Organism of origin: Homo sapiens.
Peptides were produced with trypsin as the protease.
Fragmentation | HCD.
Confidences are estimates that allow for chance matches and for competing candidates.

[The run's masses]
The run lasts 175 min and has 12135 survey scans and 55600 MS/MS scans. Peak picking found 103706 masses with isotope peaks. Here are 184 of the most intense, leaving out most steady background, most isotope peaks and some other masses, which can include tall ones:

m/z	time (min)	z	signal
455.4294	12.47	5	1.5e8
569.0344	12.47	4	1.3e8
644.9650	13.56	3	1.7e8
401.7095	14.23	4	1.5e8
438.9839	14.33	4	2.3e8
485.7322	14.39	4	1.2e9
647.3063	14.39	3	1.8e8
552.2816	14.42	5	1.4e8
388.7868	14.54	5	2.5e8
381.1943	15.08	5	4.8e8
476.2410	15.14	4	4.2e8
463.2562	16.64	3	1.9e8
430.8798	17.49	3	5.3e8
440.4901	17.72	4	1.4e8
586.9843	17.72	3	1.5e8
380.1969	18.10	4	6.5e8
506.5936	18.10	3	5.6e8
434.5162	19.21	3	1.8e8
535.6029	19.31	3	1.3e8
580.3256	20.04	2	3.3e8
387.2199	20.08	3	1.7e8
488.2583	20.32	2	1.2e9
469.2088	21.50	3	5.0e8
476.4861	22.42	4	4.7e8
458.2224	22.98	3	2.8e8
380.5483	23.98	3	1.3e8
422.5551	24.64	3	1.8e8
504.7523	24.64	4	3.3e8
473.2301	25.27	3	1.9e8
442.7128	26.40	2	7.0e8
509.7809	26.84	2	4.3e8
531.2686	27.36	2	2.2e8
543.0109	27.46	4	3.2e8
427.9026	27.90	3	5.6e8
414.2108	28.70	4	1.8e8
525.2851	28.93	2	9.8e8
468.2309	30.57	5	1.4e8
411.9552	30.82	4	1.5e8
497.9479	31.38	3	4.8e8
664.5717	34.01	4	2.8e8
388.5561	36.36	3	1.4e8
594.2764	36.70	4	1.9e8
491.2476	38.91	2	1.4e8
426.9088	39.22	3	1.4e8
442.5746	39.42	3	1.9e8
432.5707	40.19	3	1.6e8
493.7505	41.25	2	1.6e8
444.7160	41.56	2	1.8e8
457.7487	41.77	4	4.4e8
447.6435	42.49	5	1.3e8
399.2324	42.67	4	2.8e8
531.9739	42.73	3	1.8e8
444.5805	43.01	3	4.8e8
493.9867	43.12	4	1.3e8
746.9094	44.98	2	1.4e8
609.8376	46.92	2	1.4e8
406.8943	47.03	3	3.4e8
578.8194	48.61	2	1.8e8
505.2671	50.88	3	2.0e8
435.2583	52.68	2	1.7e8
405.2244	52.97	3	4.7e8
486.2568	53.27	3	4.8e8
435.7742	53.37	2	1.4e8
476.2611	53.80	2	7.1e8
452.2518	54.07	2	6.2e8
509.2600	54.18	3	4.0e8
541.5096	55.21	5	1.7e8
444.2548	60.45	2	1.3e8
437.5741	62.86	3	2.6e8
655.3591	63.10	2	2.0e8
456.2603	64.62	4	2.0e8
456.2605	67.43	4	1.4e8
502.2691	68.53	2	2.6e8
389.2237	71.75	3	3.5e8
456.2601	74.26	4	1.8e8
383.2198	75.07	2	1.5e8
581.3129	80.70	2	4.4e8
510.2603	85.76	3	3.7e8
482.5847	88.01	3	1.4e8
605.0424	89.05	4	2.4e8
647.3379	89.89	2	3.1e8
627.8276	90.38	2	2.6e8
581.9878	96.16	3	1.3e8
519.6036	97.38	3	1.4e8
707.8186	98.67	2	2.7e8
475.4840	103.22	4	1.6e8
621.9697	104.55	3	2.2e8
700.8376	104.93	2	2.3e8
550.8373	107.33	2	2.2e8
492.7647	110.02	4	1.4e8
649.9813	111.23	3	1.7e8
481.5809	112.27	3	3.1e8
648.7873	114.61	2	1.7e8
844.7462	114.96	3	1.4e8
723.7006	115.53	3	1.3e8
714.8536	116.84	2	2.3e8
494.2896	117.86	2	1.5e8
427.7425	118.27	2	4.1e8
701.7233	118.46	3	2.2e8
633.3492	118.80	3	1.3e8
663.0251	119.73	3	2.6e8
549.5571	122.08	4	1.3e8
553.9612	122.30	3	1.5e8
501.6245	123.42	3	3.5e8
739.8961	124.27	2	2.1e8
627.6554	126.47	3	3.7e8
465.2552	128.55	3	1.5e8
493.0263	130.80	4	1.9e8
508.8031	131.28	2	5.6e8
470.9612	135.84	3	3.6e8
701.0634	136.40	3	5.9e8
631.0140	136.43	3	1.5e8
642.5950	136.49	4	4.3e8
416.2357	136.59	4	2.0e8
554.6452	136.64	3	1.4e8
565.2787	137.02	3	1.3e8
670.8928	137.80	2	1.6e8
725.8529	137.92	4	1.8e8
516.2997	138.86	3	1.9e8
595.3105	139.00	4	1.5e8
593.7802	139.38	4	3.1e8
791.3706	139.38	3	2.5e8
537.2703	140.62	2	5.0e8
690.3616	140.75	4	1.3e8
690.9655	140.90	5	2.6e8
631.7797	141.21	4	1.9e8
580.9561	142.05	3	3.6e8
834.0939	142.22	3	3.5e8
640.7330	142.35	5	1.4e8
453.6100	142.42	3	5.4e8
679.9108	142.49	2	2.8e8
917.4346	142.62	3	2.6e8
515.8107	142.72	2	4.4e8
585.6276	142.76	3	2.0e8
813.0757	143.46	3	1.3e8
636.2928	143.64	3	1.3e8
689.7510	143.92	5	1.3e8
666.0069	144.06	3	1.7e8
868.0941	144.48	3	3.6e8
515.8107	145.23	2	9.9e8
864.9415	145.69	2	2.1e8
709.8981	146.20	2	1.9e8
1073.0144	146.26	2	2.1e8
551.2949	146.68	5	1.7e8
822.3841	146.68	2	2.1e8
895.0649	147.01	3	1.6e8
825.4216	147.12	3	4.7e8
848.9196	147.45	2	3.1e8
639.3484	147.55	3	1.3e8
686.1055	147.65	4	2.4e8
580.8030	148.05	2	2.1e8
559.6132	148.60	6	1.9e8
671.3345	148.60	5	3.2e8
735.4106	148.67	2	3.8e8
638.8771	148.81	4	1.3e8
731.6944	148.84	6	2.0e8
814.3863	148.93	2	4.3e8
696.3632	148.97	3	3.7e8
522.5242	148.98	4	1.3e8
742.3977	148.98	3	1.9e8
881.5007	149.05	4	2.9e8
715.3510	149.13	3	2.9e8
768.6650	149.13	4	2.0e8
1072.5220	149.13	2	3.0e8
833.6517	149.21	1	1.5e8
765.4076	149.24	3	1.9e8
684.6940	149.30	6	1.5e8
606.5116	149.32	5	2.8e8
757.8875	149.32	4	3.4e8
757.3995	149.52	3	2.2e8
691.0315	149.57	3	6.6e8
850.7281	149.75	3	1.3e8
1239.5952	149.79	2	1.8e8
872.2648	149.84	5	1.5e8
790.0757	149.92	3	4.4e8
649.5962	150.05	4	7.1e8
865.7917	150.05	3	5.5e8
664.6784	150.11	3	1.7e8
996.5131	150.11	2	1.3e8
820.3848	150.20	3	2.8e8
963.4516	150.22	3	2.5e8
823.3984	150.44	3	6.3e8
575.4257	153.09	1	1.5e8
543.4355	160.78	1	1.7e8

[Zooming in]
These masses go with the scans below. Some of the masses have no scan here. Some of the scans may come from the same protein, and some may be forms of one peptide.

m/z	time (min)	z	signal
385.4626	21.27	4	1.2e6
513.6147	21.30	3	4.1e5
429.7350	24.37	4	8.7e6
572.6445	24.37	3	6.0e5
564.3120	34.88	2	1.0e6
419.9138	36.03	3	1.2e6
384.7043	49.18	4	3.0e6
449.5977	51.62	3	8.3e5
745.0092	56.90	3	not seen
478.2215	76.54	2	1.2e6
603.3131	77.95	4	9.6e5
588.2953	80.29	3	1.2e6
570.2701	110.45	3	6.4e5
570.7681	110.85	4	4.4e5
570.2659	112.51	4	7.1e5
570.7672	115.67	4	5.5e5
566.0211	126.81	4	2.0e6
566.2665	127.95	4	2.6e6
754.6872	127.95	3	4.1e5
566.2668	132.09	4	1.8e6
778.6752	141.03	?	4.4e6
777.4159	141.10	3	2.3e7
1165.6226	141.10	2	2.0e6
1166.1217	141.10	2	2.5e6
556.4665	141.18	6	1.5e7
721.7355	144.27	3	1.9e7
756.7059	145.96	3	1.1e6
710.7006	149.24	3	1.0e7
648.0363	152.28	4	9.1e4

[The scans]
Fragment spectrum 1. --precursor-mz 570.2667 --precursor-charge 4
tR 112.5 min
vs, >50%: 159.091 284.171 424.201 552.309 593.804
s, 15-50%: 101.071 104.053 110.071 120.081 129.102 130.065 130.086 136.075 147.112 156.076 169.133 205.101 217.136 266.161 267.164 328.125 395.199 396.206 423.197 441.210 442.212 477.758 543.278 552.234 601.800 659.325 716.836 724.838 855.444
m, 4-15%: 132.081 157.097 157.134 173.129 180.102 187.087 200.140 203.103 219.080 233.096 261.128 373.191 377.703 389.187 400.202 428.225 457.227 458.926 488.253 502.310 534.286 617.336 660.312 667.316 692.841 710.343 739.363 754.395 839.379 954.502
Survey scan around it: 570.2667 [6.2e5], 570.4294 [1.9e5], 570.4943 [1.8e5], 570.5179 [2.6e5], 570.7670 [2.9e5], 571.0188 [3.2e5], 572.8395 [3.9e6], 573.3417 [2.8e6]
Assignments: 147.11 y1+ +K, 502.31 y4+ +QAR, 617.34 y5+ +D, 754.40 y6+ +H, 377.70 y6++, 855.44 y7+ +T, 428.23 y7++, 954.50 y8+ +V, 477.76 y8++, 543.28 y9++ +M, 593.80 y10++ +T, 396.21 y10+++, 659.33 y11++ +M, 716.84 y12++ +D, 261.13 b2+ +IM[Oxidation], 389.19 b3+ +Q, 488.25 b4+ +V, 660.31 b6+ +N[Deamidated]G, 129.10 y1-H2O+, 130.09 y1-NH3+, 101.07 Q immonium, 104.05 M immonium, 110.07 H immonium, 159.09 W immonium
Best hit: IM[Oxidation]QVN[Deamidated]GWDMTMVTHDQARK (0.95)
Source protein: Tax1-binding protein 3 (TAX1BP3, O14907)

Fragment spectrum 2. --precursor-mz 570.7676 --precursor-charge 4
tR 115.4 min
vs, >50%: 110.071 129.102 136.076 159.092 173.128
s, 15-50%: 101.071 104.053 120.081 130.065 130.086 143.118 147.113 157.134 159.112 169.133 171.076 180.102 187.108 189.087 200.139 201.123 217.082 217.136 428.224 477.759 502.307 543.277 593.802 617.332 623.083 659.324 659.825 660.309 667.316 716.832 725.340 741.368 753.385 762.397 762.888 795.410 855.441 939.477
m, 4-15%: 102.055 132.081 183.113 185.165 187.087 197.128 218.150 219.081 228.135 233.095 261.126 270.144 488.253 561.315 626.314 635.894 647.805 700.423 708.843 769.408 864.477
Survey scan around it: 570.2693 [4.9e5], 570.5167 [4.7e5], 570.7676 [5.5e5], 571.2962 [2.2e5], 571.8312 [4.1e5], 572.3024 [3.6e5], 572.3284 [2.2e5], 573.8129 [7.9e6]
Assignments: 147.11 y1+ +K, 502.31 y4+ +QAR, 617.33 y5+ +D, 855.44 y7+ +TH, 428.22 y7++, 477.76 y8++ +V, 543.28 y9++ +M, 593.80 y10++ +T, 659.32 y11++ +M, 716.83 y12++ +D, 261.13 b2+ +IM[Oxidation], 488.25 b4+ +QV, 129.10 y1-H2O+, 130.09 y1-NH3+, 197.13 b2-CH4SO+, 101.07 Q immonium, 104.05 M immonium, 110.07 H immonium, 159.09 W immonium, 659.83 y11++ 13C
Best hit: IM[Oxidation]QVN[Deamidated]GWDMTMVTHDQARK via the M+2 peak (0.90)
Source protein: Tax1-binding protein 3 (TAX1BP3, O14907)

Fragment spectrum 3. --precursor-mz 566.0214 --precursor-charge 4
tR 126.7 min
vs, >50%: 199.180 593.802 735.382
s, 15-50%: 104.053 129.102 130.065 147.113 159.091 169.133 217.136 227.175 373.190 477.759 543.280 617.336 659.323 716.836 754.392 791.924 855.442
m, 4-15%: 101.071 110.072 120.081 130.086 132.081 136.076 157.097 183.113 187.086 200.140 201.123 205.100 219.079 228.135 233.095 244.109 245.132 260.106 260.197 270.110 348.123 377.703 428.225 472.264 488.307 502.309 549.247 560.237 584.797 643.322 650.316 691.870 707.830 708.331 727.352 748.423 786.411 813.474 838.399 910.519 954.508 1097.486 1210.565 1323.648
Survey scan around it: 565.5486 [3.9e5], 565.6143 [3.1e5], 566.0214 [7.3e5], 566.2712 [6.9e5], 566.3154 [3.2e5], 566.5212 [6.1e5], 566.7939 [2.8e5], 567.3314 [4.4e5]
Relative to scan 1, the neutral mass is about 16.98 Da lighter. Shared peaks include scan 1's y7+, y7++, y8+, y8++, y9++, y10++, y11++ and y12++. Shifted by that mass: scan 1's b6+ to 643.32.
Assignments: 147.11 y1+ +K, 502.31 y4+ +QAR, 617.34 y5+ +D, 754.39 y6+ +H, 377.70 y6++, 855.44 y7+ +T, 428.23 y7++, 954.51 y8+ +V, 477.76 y8++, 543.28 y9++ +M, 593.80 y10++ +T, 659.32 y11++ +M, 716.84 y12++ +D, 245.13 b2+ +IM, 373.19 b3+ +Q, 472.26 b4+ +V, 643.32 b6+ +NG, 129.10 y1-H2O+, 130.09 y1-NH3+, 584.80 y10-H2O++, 650.32 y11-H2O++, 707.83 y12-H2O++, 217.14 a2+, 183.11 VT-H2O internal, 200.14 QV-CO internal, 201.12 VT internal, 205.10 MT-CO internal, 228.14 QV internal, 233.10 MT internal, 244.11 GW internal, 260.11 MQ internal, 348.12 DMT internal, 101.07 Q immonium, 104.05 M immonium, 110.07 H immonium, 159.09 W immonium, 708.33 y12-H2O++ 13C
Best hit: IMQVNGWDMTMVTHDQARK (0.99)
Source protein: Tax1-binding protein 3 (TAX1BP3, O14907)

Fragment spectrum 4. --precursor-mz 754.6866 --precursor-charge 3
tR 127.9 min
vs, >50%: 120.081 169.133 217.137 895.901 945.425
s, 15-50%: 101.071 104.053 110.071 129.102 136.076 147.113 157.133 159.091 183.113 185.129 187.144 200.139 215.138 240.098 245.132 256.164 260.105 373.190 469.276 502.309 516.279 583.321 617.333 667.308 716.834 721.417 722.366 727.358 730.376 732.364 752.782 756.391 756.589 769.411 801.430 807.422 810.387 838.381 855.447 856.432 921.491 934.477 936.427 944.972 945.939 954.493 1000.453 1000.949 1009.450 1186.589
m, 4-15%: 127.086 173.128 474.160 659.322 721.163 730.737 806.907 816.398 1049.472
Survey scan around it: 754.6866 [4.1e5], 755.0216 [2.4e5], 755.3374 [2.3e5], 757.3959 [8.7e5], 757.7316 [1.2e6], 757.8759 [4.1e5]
Relative to scan 3, the neutral mass is about 0.98 Da heavier. Shared peaks include that scan's b3+, y1+, y4+, y5+, y7+, y8+, y11++ and y12++.
Assignments: 147.11 y1+ +K, 502.31 y4+ +QAR, 617.33 y5+ +D, 855.45 y7+ +TH, 954.49 y8+ +V, 1186.59 y10+ +TM, 659.32 y11++ +M, 716.83 y12++ +D, 838.38 y14++ +GW, 895.90 y15++ +N[Deamidated], 1009.45 y17++ +QV, 245.13 b2+ +IM, 373.19 b3+ +Q, 945.43 b8+, 129.10 y1-H2O+, 936.43 y16-H2O++, 1000.45 y17-H2O++, 1000.95 y17-NH3++, 1049.47 b18-H2O++, 217.14 a2+, 474.16 N[Deamidated]GWD internal, 101.07 Q immonium, 104.05 M immonium, 110.07 H immonium, 159.09 W immonium
Best hit: IMQVN[Deamidated]GWDMTMVTHDQARK (0.98)
Source protein: Tax1-binding protein 3 (TAX1BP3, O14907)

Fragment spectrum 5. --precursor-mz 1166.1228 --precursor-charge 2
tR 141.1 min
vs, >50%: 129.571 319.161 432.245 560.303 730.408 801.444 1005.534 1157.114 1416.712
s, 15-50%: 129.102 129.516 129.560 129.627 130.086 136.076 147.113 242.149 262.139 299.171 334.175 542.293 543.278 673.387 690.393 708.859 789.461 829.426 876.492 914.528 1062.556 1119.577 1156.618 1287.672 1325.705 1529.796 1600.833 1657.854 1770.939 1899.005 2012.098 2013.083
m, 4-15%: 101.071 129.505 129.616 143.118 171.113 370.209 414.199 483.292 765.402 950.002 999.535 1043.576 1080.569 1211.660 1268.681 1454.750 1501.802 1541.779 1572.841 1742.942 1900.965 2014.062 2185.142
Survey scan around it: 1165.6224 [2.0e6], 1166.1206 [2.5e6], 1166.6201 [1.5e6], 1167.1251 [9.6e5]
Assignments: 147.11 y1+ +K, 262.14 y2+ +D, 319.16 y3+ +G, 432.25 y4+ +I, 560.30 y5+ +Q, 673.39 y6+ +L, 730.41 y7+ +G, 801.44 y8+ +A, 914.53 y9+ +I, 1043.58 y10+ +E, 1211.66 y12+ +PA, 1268.68 y13+ +G, 1325.71 y14+ +G, 1454.75 y15+ +E, 1541.78 y16+ +S, 1080.57 y21++, 171.11 b2+ +GI, 334.18 b3+ +Y, 690.39 b6+ +VTR, 789.46 b7+ +V, 876.49 b8+ +S, 1005.53 b9+ +E, 1062.56 b10+ +G, 1119.58 b11+ +G, 1287.67 b13+ +PA, 1416.71 b14+ +E, 708.86 b14++, 1529.80 b15+ +I, 765.40 b15++, 1600.83 b16+ +A, 1657.85 b17+ +G, 829.43 b17++, 1770.94 b18+ +L, 1899.01 b19+ +Q, 950.00 b19++, 129.10 y1-H2O+, 130.09 y1-NH3+, 542.29 y5-H2O+, 543.28 y5-NH3+, 143.12 a2+, 1501.80 a15+, 1572.84 a16+, 1742.94 a18+, 1156.62 precursor-H2O++, 1157.11 precursor-NH3++, 242.15 LQ internal, 299.17 GLQ internal, 370.21 AGLQ internal, 414.20 QIGD internal, 101.07 Q immonium, 136.08 Y immonium
Best hit: GIYVTRVSEGGPAEIAGLQIGDK via the M+1 peak (0.99)
Source protein: Tax1-binding protein 3 (TAX1BP3, O14907)

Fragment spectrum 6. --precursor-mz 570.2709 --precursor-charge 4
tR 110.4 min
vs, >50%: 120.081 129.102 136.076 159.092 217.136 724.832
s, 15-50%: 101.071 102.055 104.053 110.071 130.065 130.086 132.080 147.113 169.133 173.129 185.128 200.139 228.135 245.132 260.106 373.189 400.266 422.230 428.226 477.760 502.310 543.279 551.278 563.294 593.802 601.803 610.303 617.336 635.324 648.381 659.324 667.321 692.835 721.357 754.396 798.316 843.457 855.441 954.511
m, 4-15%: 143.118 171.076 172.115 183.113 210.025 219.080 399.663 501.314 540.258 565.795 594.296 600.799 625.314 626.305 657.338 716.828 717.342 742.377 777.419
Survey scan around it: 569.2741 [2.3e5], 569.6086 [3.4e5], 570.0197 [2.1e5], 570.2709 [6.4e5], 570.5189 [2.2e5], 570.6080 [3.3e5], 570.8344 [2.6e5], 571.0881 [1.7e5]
Assignments: 147.11 y1+ +K, 502.31 y4+ +QAR, 617.34 y5+ +D, 754.40 y6+ +H, 855.44 y7+ +T, 428.23 y7++, 954.51 y8+ +V, 477.76 y8++, 543.28 y9++ +M, 593.80 y10++ +T, 667.32 y11++ +M[Oxidation], 724.83 y12++ +D, 245.13 b2+ +IM, 373.19 b3+ +Q, 129.10 y1-H2O+, 130.09 y1-NH3+, 635.32 y11-CH4SO++, 692.84 y12-CH4SO++, 625.31 b6-H2O+, 217.14 a2+, 200.14 QV-CO internal, 228.14 QV internal, 260.11 MQ internal, 101.07 Q immonium, 104.05 M immonium, 110.07 H immonium, 159.09 W immonium
Best hit: IMQVNGWDM[Oxidation]TMVTHDQARK via the M+1 peak (0.55); or IMQVNGWDMTM[Oxidation]VTHDQARK via the M+1 peak (0.45)
Source protein: Tax1-binding protein 3 (TAX1BP3, O14907)

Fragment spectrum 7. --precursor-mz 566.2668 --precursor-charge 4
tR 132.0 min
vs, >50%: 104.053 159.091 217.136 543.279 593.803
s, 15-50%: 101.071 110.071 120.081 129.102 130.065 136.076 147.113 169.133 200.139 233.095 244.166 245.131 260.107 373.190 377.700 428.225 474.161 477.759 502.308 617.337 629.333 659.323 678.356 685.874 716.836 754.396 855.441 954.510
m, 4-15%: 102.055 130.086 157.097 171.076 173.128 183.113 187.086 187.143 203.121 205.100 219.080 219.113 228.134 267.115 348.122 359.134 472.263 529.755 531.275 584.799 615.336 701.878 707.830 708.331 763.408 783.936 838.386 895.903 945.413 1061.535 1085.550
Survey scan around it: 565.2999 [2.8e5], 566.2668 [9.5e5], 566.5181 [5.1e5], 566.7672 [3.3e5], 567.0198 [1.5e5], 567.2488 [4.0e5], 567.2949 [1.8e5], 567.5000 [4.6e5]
Same neutral mass as scan 4, in a different charge state, but 4 min later. Shared peaks include that scan's y4+, y5+, y7+, y8+, y11++, y12++, y14++ and y15++.
Assignments: 147.11 y1+ +K, 502.31 y4+ +QAR, 617.34 y5+ +D, 754.40 y6+ +H, 377.70 y6++, 855.44 y7+ +T, 428.23 y7++, 954.51 y8+ +V, 477.76 y8++, 1085.55 y9+ +M, 543.28 y9++, 593.80 y10++ +T, 659.32 y11++ +M, 716.84 y12++ +D, 838.39 y14++ +GW, 895.90 y15++ +N[Deamidated], 245.13 b2+ +IM, 373.19 b3+ +Q, 472.26 b4+ +V, 945.41 b8+, 129.10 y1-H2O+, 130.09 y1-NH3+, 584.80 y10-H2O++, 707.83 y12-H2O++, 217.14 a2+, 200.14 QV-CO internal, 205.10 MT-CO internal, 228.13 QV internal, 233.10 MT internal, 260.11 MQ internal, 348.12 DMT internal, 359.13 N[Deamidated]GW internal, 474.16 N[Deamidated]GWD internal, 101.07 Q immonium, 104.05 M immonium, 110.07 H immonium, 159.09 W immonium, 708.33 y12-H2O++ 13C
Best hit: IMQVN[Deamidated]GWDMTMVTHDQARK (0.98)
Source protein: Tax1-binding protein 3 (TAX1BP3, O14907)

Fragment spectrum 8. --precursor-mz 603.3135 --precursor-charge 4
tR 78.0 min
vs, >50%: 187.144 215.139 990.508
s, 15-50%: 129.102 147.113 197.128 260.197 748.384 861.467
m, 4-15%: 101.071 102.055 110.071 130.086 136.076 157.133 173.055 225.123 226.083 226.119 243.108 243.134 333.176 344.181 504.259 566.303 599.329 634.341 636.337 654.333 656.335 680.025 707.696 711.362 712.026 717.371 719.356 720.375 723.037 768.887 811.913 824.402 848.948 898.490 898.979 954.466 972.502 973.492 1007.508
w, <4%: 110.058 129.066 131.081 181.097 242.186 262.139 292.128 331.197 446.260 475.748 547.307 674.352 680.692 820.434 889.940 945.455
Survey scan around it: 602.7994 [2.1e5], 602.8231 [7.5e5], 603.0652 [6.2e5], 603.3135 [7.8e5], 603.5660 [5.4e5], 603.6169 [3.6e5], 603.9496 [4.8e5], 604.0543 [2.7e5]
Assignments: 147.11 y1+ +K, 260.20 y2+ +L, 446.26 y4+ +AD, 656.34 y11++, 720.38 y12++ +K, 820.43 y14++ +SL, 547.31 y14+++, 848.95 y15++ +G, 566.30 y15+++, 898.49 y16++ +V, 599.33 y16+++, 680.03 y18+++ +NQ, 723.04 y19+++ +E, 243.13 b2+ +EL, 129.10 y1-H2O+, 130.09 y1-NH3+, 242.19 y2-H2O+, 811.91 y14-NH3++, 225.12 b2-H2O+, 973.49 b17-H2O++, 102.06 a1+, 215.14 a2+, 344.18 a3+, 101.07 Q immonium, 110.07 H immonium
Best hit: ELENQVGSLKEQHLRDSADLK via the M+1 peak (0.90); or ELEN[Deamidated]QVGSLKEQHLRDSADLK (0.05)
Source protein: Sarcolemmal membrane-associated protein (SLMAP, Q14BN4)

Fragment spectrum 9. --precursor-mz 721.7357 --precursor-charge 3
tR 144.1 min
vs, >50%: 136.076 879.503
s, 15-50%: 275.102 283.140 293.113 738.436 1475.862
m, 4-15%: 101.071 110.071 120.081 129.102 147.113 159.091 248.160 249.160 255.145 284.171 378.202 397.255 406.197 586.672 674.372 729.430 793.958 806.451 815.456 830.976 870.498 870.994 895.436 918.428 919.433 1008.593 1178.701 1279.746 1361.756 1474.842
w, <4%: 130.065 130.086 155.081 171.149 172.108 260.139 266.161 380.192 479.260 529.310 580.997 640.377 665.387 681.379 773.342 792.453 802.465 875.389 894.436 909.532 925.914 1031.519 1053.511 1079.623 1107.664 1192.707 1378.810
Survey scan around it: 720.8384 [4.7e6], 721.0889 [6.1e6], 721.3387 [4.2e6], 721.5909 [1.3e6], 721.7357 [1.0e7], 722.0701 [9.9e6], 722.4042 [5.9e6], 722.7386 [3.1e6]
Assignments: 147.11 y1+ +K, 284.17 y2+ +H, 397.26 y3+ +I, 909.53 y7+, 1008.59 y8+ +V, 1107.66 y9+ +V, 1178.70 y10+ +A, 1279.75 y11+ +T, 640.38 y11++, 1378.81 y12+ +V, 1475.86 y13+ +P, 738.44 y13++, 802.47 y14++ +Q, 830.98 y15++ +G, 879.50 y16++ +P, 586.67 y16+++, 293.11 b2+ +[Acetyl]-SY, 406.20 b3+ +I, 129.10 y1-H2O+, 130.09 y1-NH3+, 266.16 y2-H2O+, 729.43 y13-H2O++, 793.96 y14-NH3++, 870.50 y16-H2O++, 870.99 y16-NH3++, 275.10 b2-H2O+, 378.20 a3+, 155.08 PG internal, 283.14 PGQ internal, 380.19 EIH internal, 479.26 VEIH internal, 101.07 Q immonium, 110.07 H immonium, 136.08 Y immonium
Best hit: [Acetyl]-SYIPGQPVTAVVQRVEIHK (0.99)
Source protein: Tax1-binding protein 3 (TAX1BP3, O14907)

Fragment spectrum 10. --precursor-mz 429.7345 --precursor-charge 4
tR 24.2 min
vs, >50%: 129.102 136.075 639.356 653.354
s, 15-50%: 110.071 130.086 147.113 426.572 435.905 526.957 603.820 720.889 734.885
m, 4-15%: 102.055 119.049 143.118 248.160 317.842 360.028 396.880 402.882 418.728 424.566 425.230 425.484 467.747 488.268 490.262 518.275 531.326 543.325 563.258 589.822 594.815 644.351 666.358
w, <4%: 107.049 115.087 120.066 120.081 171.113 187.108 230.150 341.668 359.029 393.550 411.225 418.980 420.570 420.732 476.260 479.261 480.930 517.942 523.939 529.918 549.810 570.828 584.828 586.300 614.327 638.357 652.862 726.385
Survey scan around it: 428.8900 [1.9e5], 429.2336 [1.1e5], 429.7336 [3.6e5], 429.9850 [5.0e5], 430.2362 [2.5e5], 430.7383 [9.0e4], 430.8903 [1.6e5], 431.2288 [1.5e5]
Assignments: 147.11 y1+ +K, 248.16 y2+ +T, 411.23 y3+ +Y, 526.96 y14+++, 341.67 b6++, 476.26 b8++ +IR, 317.84 b8+++, 603.82 b11++ +PAS, 402.88 b11+++, 653.35 b12++ +V, 435.91 b12+++, 734.89 b13++ +Y, 490.26 b13+++, 523.94 b14+++ +T, 129.10 y1-H2O+, 130.09 y1-NH3+, 230.15 y2-H2O+, 467.75 b8-NH3++, 594.82 b11-H2O++, 644.35 b12-H2O++, 425.23 precursor-H2O++++, 187.11 SV internal, 102.06 E immonium, 110.07 H immonium, 136.08 Y immonium, 425.48 precursor-H2O++++ 13C
Best hit: HGRTETIRPASVYTK (0.99)
Source protein: Carnitine O-palmitoyltransferase 2, mitochondrial (CPT2, P23786)

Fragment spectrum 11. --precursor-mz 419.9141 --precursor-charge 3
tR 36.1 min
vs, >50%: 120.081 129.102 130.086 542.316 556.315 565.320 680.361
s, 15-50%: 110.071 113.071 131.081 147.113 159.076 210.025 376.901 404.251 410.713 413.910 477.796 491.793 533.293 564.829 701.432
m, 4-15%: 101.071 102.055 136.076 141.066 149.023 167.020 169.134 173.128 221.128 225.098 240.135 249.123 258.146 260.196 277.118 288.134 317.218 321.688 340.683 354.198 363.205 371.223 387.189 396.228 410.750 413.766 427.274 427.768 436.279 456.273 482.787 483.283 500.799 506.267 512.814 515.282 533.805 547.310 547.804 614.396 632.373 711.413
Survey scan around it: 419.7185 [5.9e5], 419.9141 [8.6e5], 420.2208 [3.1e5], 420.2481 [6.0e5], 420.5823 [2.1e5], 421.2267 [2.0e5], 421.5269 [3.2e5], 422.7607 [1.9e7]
Assignments: 147.11 y1+ +K, 376.90 y9+++, 321.69 b5++, 371.22 b6++ +V, 427.77 b7++ +L, 491.79 b8++ +Q, 556.32 b9++ +E, 129.10 y1-H2O+, 130.09 y1-NH3+, 258.15 y2-H2O+, 387.19 y3-NH3+, 456.27 y7-NH3++, 512.81 y8-NH3++, 482.79 b8-H2O++, 483.28 b8-NH3++, 547.31 b9-H2O++, 547.80 b9-NH3++, 102.06 a1+, 413.91 precursor-H2O+++, 101.07 Q immonium
Best hit: ESLRRVLQEK (0.99)
Source protein: Sarcolemmal membrane-associated protein (SLMAP, Q14BN4)

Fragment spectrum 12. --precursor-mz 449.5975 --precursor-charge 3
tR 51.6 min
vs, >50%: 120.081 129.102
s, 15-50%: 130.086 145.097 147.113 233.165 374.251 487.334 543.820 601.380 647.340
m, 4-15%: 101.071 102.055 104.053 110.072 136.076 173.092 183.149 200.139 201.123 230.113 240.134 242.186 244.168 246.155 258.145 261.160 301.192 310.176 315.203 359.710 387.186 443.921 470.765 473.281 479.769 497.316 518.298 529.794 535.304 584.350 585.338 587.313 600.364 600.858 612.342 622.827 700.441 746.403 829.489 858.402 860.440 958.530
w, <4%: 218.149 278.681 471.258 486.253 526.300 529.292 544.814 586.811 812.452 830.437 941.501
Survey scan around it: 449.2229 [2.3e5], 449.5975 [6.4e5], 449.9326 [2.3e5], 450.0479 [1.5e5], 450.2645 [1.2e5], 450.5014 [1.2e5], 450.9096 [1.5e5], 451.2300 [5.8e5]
Assignments: 147.11 y1+ +K, 374.25 y3+ +AR, 487.33 y4+ +I, 244.17 y4++, 601.38 y5+ +N, 301.19 y5++, 700.44 y6+ +V, 829.49 y7+ +E, 958.53 y8+ +E, 479.77 y8++, 543.82 y9++ +K, 600.36 y10++ +L, 261.16 b2+ +FL, 518.30 b4+ +KE, 647.34 b5+ +E, 746.40 b6+ +V, 860.44 b7+ +N, 129.10 y1-H2O+, 130.09 y1-NH3+, 584.35 y5-NH3+, 812.45 y7-NH3+, 941.50 y8-NH3+, 470.77 y8-H2O++, 471.26 y8-NH3++, 535.30 y9-NH3++, 233.17 a2+, 443.92 precursor-NH3+++, 240.13 KE-H2O internal, 242.19 LK internal, 258.15 KE internal, 387.19 KEE internal, 486.25 KEEV internal, 102.06 E immonium, 120.08 F immonium
Best hit: FLKEEVNIARK (0.98)
Source protein: Neuronal-specific septin-3 (SEPTIN3, Q9UH03)

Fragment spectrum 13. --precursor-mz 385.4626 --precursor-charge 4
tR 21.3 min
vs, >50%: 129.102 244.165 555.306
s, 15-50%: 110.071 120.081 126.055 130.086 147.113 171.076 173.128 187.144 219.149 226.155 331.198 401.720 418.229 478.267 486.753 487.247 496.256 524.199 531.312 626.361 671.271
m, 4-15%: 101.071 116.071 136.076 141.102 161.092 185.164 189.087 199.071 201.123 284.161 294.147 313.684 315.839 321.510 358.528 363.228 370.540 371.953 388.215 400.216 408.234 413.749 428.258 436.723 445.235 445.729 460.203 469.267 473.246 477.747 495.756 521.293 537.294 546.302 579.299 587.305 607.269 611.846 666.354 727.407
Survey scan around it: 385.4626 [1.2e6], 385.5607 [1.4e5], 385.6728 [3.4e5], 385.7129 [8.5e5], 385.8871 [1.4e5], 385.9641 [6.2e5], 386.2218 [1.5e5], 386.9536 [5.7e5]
Assignments: 147.11 y1+ +K, 244.17 y2+ +P, 331.20 y3+ +S, 418.23 y4+ +S, 531.31 y5+ +L, 555.31 y10++, 370.54 y10+++, 611.85 y11++ +L, 408.23 y11+++, 129.10 y1-H2O+, 130.09 y1-NH3+, 226.16 y2-H2O+, 400.22 y4-H2O+, 546.30 y10-H2O++, 199.07 b2-NH3+, 666.35 b6-NH3+, 401.72 b7-H2O++, 445.24 b8-H2O++, 445.73 b8-NH3++, 495.76 b9-H2O++, 101.07 a1+, 161.09 ST-CO internal, 171.08 ST-H2O internal, 173.13 LS-CO internal, 189.09 ST internal, 201.12 LS internal, 579.30 PRHST internal, 110.07 H immonium
Best hit: QSTLPRHSTLSSPK (0.99)
Source protein: Pleckstrin homology domain-containing family A member 5 (PLEKHA5, Q9HAU0)

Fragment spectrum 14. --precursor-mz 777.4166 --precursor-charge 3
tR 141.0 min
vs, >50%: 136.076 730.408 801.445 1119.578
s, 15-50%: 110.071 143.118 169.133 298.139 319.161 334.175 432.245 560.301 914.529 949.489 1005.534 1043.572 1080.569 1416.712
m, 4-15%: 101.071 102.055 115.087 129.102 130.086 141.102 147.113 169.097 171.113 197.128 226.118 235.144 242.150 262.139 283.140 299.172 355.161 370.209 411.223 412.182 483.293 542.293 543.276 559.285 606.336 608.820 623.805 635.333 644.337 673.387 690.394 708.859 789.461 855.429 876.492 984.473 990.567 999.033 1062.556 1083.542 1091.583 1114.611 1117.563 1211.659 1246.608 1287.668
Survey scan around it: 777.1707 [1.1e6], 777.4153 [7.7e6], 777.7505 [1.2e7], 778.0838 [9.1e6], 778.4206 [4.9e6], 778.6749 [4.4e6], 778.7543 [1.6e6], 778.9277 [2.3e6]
Assignments: 147.11 y1+ +K, 262.14 y2+ +D, 319.16 y3+ +G, 432.25 y4+ +I, 560.30 y5+ +Q, 673.39 y6+ +L, 730.41 y7+ +G, 801.45 y8+ +A, 914.53 y9+ +I, 1043.57 y10+ +E, 1114.61 y11+ +A, 1211.66 y12+ +P, 606.34 y12++, 999.03 y20++, 1080.57 y21++ +Y, 171.11 b2+ +GI, 334.18 b3+ +Y, 690.39 b6+ +VTR, 789.46 b7+ +V, 876.49 b8+ +S, 1005.53 b9+ +E, 1062.56 b10+ +G, 1119.58 b11+ +G, 608.82 b12++ +P, 1287.67 b13+ +A, 644.34 b13++, 1416.71 b14+ +E, 708.86 b14++, 129.10 y1-H2O+, 130.09 y1-NH3+, 542.29 y5-H2O+, 543.28 y5-NH3+, 635.33 b13-H2O++, 143.12 a2+, 1091.58 a11+, 141.10 PA-CO internal, 169.10 PA internal, 226.12 GPA internal, 242.15 LQ internal, 283.14 GGPA internal, 298.14 PAE internal, 299.17 GLQ internal, 355.16 GPAE internal, 370.21 AGLQ internal, 411.22 PAEI internal, 101.07 Q immonium, 102.06 E immonium, 136.08 Y immonium
Best hit: GIYVTRVSEGGPAEIAGLQIGDK (0.99)
Source protein: Tax1-binding protein 3 (TAX1BP3, O14907)

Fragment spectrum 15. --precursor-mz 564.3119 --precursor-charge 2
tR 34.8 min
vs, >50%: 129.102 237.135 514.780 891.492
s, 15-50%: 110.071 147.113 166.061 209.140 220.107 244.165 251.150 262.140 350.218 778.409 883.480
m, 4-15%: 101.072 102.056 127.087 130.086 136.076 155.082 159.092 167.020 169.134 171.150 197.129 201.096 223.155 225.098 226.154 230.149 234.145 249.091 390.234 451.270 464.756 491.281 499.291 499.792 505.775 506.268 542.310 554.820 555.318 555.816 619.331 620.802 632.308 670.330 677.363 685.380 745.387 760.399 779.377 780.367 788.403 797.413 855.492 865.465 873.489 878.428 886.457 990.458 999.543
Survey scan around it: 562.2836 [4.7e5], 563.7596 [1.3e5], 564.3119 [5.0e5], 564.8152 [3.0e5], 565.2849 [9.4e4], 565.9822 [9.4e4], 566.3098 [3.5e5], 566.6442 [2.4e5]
Assignments: 147.11 y1+ +K, 262.14 y2+ +D, 390.23 y3+ +K, 491.28 y4+ +T, 677.36 y5+ +W, 778.41 y6+ +T, 891.49 y7+ +L, 514.78 y8++ +H, 237.14 b2+ +VH, 350.22 b3+ +L, 451.27 b4+ +T, 129.10 y1-H2O+, 130.09 y1-NH3+, 760.40 y6-H2O+, 873.49 y7-H2O+, 505.78 y8-H2O++, 506.27 y8-NH3++, 619.33 b5-H2O+, 209.14 a2+, 223.16 HL-CO internal, 230.15 TK internal, 251.15 HL internal, 110.07 H immonium, 159.09 W immonium
Best hit: VHLTWTKDK (0.99)
Source protein: Solute carrier family 12 member 5 (SLC12A5, Q9H2X9)

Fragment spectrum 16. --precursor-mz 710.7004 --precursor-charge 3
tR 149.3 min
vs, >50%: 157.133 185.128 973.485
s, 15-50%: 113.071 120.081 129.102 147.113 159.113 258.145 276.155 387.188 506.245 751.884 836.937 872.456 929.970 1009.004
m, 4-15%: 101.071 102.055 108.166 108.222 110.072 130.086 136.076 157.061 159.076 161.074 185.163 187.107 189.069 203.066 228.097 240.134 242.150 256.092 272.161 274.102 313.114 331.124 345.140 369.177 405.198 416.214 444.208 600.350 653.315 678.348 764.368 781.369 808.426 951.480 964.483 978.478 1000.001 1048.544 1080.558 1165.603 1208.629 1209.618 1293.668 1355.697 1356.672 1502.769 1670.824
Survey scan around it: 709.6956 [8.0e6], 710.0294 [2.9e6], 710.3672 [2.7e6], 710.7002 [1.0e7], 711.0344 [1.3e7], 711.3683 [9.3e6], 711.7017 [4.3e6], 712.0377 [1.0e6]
Assignments: 147.11 y1+ +K, 276.16 y2+ +E, 405.20 y3+ +E, 506.25 y4+ +T, 653.32 y5+ +F, 781.37 y6+ +Q, 951.48 y8+ +AV, 1208.63 y10+ +TR, 1355.70 y11+ +F, 678.35 y11++, 1502.77 y12+ +F, 751.88 y12++, 808.43 y13++ +I, 836.94 y14++ +G, 872.46 y15++ +A, 929.97 y16++ +D, 973.49 y17++ +S, 1009.00 y18++ +A, 185.13 b2+ +LA, 272.16 b3+ +S, 387.19 b4+ +D, 129.10 y1-H2O+, 130.09 y1-NH3+, 258.15 y2-H2O+, 964.48 y17-H2O++, 1000.00 y18-H2O++, 369.18 b4-H2O+, 157.13 a2+, 159.08 AS internal, 203.07 SD internal, 242.15 AGI internal, 256.09 ASD-H2O internal, 274.10 ASD internal, 331.12 SDAG internal, 345.14 ASDA internal, 101.07 Q immonium, 102.06 E immonium, 120.08 F immonium
Best hit: LASDAGIFFTRAVQFTEEK (0.99)
Source protein: Endophilin-B2 (SH3GLB2, Q9NR46)

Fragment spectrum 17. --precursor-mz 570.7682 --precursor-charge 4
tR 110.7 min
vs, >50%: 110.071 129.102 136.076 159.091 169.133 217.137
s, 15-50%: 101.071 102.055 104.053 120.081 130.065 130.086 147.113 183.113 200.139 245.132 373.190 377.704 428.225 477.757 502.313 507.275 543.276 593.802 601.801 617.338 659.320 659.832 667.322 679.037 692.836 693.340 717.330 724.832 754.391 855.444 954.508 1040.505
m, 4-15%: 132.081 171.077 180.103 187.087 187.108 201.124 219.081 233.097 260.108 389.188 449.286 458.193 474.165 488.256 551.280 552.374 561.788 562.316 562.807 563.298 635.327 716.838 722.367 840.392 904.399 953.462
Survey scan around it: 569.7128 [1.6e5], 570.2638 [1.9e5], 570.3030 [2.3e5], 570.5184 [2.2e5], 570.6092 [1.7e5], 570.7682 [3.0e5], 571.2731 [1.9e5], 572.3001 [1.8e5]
Assignments: 147.11 y1+ +K, 502.31 y4+ +QAR, 617.34 y5+ +D, 754.39 y6+ +H, 377.70 y6++, 855.44 y7+ +T, 428.23 y7++, 954.51 y8+ +V, 477.76 y8++, 543.28 y9++ +M, 593.80 y10++ +T, 667.32 y11++ +M[Oxidation], 724.83 y12++ +D, 245.13 b2+ +IM, 373.19 b3+ +Q, 129.10 y1-H2O+, 130.09 y1-NH3+, 692.84 y12-CH4SO++, 217.14 a2+, 183.11 VT-H2O internal, 201.12 VT internal, 233.10 TM internal, 260.11 MQ internal, 474.17 N[Deamidated]GWD internal, 101.07 Q immonium, 104.05 M immonium, 110.07 H immonium, 159.09 W immonium, 693.34 y12-CH4SO++ 13C
Best hit: IMQVN[Deamidated]GWDM[Oxidation]TMVTHDQARK via the M+2 peak (0.85)
Source protein: Tax1-binding protein 3 (TAX1BP3, O14907)

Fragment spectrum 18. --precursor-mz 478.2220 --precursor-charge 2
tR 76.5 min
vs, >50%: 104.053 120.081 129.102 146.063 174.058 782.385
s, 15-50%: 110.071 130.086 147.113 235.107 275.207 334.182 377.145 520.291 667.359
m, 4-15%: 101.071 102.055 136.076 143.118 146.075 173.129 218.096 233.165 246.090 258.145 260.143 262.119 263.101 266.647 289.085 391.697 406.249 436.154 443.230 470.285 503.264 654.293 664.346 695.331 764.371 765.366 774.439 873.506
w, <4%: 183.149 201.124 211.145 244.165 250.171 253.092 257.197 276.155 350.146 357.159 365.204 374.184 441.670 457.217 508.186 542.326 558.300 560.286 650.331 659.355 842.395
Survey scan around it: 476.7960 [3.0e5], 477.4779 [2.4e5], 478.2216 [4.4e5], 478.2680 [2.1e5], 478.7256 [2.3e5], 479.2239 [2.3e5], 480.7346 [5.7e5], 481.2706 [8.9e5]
Assignments: 147.11 y1+ +K, 275.21 y2+ +K, 406.25 y3+ +M, 520.29 y4+ +N, 667.36 y5+ +F, 334.18 y5++, 782.39 y6+ +D, 391.70 y6++, 174.06 b1+ +[Acetyl]-M, 289.09 b2+ +D, 436.15 b3+ +F, 129.10 y1-H2O+, 130.09 y1-NH3+, 257.20 y2-H2O+, 503.26 y4-NH3+, 650.33 y5-NH3+, 764.37 y6-H2O+, 765.37 y6-NH3+, 146.06 a1+, 218.10 NM-CO internal, 235.11 DF-CO internal, 246.09 NM internal, 260.14 MK internal, 262.12 FN internal, 263.10 DF internal, 374.18 NMK internal, 377.15 DFN internal, 508.19 DFNM internal, 104.05 M immonium, 120.08 F immonium
Best hit: [Acetyl]-MDFNMKK (0.99)
Source protein: Endophilin-B2 (SH3GLB2, Q9NR46)

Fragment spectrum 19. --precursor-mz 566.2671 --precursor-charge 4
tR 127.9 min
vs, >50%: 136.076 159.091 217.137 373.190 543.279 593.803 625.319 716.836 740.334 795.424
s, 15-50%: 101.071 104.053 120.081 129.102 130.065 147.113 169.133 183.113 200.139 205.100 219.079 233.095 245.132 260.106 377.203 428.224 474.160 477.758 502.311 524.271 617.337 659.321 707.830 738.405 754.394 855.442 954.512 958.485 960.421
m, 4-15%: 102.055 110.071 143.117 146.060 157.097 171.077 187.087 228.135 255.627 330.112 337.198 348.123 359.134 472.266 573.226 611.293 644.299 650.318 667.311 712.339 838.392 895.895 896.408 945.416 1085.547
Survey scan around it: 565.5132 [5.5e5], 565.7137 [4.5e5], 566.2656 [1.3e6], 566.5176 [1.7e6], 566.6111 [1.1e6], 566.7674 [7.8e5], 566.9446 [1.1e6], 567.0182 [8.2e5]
Same precursor as scan 7, but 4 min earlier. The peaks in common include scan 7's y8++, y9+, y9++, y10++, y11++, y12++, y14++ and y15++.
Assignments: 147.11 y1+ +K, 502.31 y4+ +QAR, 617.34 y5+ +D, 754.39 y6+ +H, 855.44 y7+ +T, 428.22 y7++, 954.51 y8+ +V, 477.76 y8++, 1085.55 y9+ +M, 543.28 y9++, 593.80 y10++ +T, 659.32 y11++ +M, 716.84 y12++ +D, 838.39 y14++ +GW, 895.90 y15++ +N[Deamidated], 245.13 b2+ +IM, 373.19 b3+ +Q, 644.30 b6+ +VN[Deamidated]G, 945.42 b8+ +WD, 129.10 y1-H2O+, 650.32 y11-H2O++, 707.83 y12-H2O++, 217.14 a2+, 200.14 QV-CO internal, 205.10 MT-CO internal, 228.14 QV internal, 233.10 MT internal, 260.11 MQ internal, 330.11 DMT-H2O internal, 348.12 DMT internal, 359.13 N[Deamidated]GW internal, 474.16 N[Deamidated]GWD internal, 101.07 Q immonium, 104.05 M immonium, 110.07 H immonium, 159.09 W immonium
Best hit: IMQVN[Deamidated]GWDMTMVTHDQARK (0.98)
Source protein: Tax1-binding protein 3 (TAX1BP3, O14907)

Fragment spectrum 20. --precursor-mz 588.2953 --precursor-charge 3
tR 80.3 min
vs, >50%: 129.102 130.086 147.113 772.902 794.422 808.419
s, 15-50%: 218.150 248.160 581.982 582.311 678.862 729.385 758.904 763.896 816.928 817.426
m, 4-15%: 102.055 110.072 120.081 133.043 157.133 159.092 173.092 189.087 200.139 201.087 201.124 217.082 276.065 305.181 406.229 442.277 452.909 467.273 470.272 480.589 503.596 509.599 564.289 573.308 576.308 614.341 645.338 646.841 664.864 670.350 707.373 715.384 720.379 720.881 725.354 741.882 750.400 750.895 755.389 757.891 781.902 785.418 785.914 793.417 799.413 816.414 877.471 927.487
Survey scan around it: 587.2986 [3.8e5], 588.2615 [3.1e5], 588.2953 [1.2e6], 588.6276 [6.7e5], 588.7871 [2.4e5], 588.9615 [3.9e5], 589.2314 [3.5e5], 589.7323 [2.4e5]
Assignments: 147.11 y1+ +K, 248.16 y2+ +T, 877.47 y8+, 645.34 y12++, 725.35 y13++ +C[Carbamidomethyl], 781.90 y14++ +L, 201.09 b2+ +EA, 129.10 y1-H2O+, 130.09 y1-NH3+, 102.06 a1+, 173.09 a2+, 133.04 C(cam) immonium
Best hit: EALC[Carbamidomethyl]DPTVASRLSDTK (0.90)
Source protein: Protein pelota homolog (PELO, Q9BRX2)

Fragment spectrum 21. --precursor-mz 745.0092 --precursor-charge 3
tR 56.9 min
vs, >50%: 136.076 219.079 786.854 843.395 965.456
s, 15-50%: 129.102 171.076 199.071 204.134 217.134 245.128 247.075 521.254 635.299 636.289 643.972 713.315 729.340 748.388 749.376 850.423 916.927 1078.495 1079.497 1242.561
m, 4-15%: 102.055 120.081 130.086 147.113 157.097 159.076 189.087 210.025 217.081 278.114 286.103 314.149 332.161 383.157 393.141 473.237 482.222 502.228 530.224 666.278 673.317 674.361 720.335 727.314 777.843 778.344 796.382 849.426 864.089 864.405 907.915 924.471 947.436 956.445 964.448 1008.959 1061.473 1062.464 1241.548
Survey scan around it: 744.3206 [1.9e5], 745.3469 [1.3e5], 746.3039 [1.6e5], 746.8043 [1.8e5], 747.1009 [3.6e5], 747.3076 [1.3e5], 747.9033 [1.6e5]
Assignments: 147.11 y1+ +K, 204.13 y2+ +G, 482.22 y4+ +YD, 796.38 y7+ +GKE, 924.47 y8+ +K, 635.30 y11++ +DTE, 729.34 y13++ +ST, 786.85 y14++ +N[Deamidated], 843.40 y15++ +I, 916.93 y16++ +F, 965.46 y17++ +P, 643.97 y17+++, 217.08 b2+ +ES, 129.10 y1-H2O+, 130.09 y1-NH3+, 720.34 y13-H2O++, 777.84 y14-H2O++, 778.34 y14-NH3++, 907.92 y16-H2O++, 956.45 y17-H2O++, 199.07 b2-H2O+, 286.10 b3-H2O+, 383.16 b4-H2O+, 530.22 b5-H2O+, 102.06 a1+, 189.09 a2+, 217.13 PF-CO internal, 245.13 PF internal, 314.15 SPF-H2O internal, 332.16 SPF internal, 473.24 PFIN[Deamidated] internal, 120.08 F immonium, 136.08 Y immonium
Best hit: ESSPFIN[Deamidated]STDTEKGKEYDGK (0.99)
Source protein: Solute carrier family 12 member 5 (SLC12A5, Q9H2X9)

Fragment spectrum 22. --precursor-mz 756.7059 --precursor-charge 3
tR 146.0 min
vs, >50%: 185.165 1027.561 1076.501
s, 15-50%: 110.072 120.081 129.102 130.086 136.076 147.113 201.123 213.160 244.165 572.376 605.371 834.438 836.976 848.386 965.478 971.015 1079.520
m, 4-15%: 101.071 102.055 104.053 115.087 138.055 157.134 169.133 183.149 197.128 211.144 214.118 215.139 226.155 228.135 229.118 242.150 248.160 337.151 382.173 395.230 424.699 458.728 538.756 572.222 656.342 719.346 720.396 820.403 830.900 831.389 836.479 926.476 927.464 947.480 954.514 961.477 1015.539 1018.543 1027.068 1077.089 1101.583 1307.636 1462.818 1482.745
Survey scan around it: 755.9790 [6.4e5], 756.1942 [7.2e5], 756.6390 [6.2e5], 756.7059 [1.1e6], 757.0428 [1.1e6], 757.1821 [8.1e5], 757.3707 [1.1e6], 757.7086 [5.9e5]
Assignments: 147.11 y1+ +K, 248.16 y2+ +T, 395.23 y3+ +F, 605.37 y5+ +PL, 720.40 y6+ +D, 834.44 y7+ +N, 965.48 y8+ +M, 1079.52 y9+ +N, 1307.64 y11+ +DI, 719.35 b6+, 848.39 b7+ +E, 424.70 b7++, 961.48 b8+ +I, 1076.50 b9+ +D, 538.76 b9++, 129.10 y1-H2O+, 130.09 y1-NH3+, 102.06 E immonium, 104.05 M immonium, 120.08 F immonium, 136.08 Y immonium
Best hit: GYRDINEIDINMNDPLFTK (0.99)
Source protein: Neuroendocrine convertase 2 (PCSK2, P16519)

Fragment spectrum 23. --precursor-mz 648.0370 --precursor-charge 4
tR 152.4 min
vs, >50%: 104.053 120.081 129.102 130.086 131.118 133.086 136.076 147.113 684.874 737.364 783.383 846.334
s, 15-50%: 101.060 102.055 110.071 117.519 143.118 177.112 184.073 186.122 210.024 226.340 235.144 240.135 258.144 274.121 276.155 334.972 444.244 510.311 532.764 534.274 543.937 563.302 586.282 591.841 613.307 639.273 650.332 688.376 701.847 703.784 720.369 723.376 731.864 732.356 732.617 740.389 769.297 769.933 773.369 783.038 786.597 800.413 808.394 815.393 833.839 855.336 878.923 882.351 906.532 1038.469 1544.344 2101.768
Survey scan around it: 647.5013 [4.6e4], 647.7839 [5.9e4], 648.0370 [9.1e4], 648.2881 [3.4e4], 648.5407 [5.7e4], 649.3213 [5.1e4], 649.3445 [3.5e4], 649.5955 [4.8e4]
Assignments: no ion series assigned
Best hit: unidentified

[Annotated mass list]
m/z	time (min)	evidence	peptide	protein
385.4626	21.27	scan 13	QSTLPRHSTLSSPK	PLEKHA5
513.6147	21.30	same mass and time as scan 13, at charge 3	QSTLPRHSTLSSPK	PLEKHA5
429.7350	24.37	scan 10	HGRTETIRPASVYTK	CPT2
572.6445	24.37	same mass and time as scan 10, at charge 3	HGRTETIRPASVYTK	CPT2
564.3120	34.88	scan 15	VHLTWTKDK	SLC12A5
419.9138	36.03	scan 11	ESLRRVLQEK	SLMAP
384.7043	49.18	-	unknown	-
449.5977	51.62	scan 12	FLKEEVNIARK	SEPTIN3
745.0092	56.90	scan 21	ESSPFIN[Deamidated]STDTEKGKEYDGK	SLC12A5
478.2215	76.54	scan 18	[Acetyl]-MDFNMKK	SH3GLB2
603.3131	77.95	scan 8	ELENQVGSLKEQHLRDSADLK via the M+1 peak	SLMAP
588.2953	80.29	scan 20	EALC[Carbamidomethyl]DPTVASRLSDTK	PELO
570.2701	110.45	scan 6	IMQVNGWDM[Oxidation]TMVTHDQARK via the M+1 peak (site uncertain)	TAX1BP3
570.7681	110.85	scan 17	IMQVN[Deamidated]GWDM[Oxidation]TMVTHDQARK via the M+2 peak	TAX1BP3
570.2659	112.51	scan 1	IM[Oxidation]QVN[Deamidated]GWDMTMVTHDQARK	TAX1BP3
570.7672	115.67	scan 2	IM[Oxidation]QVN[Deamidated]GWDMTMVTHDQARK via the M+2 peak	TAX1BP3
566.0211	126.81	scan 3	IMQVNGWDMTMVTHDQARK	TAX1BP3
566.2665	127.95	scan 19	IMQVN[Deamidated]GWDMTMVTHDQARK	TAX1BP3
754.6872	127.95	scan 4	IMQVN[Deamidated]GWDMTMVTHDQARK	TAX1BP3
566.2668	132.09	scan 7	IMQVN[Deamidated]GWDMTMVTHDQARK	TAX1BP3
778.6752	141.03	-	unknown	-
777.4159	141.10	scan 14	GIYVTRVSEGGPAEIAGLQIGDK	TAX1BP3
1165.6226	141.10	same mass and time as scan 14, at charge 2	GIYVTRVSEGGPAEIAGLQIGDK	TAX1BP3
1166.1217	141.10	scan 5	GIYVTRVSEGGPAEIAGLQIGDK via the M+1 peak	TAX1BP3
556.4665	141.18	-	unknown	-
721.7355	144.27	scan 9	[Acetyl]-SYIPGQPVTAVVQRVEIHK	TAX1BP3
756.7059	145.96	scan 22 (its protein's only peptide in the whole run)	GYRDINEIDINMNDPLFTK	PCSK2 (rests on one peptide)
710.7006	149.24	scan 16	LASDAGIFFTRAVQFTEEK	SH3GLB2
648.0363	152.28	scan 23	unknown	-

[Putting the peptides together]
- Scans 1, 2, 3, 4, 5, 6, 7, 9, 14, 17 and 19: 3 peptides of Tax1-binding protein 3 (TAX1BP3, O14907). These scans cover residues 2-20 and 54-95 of its 124 residues.
- Scans 8 and 11: 2 peptides of Sarcolemmal membrane-associated protein (SLMAP, Q14BN4). These scans cover residues 256-265 and 717-737 of its 828 residues.
- Scans 15 and 21: 2 peptides of Solute carrier family 12 member 5 (SLC12A5, Q9H2X9). These scans cover residues 47-66 and 1027-1035 of its 1139 residues.
- Scans 16 and 18: 2 peptides of Endophilin-B2 (SH3GLB2, Q9NR46). These scans cover residues 1-26 of its 395 residues.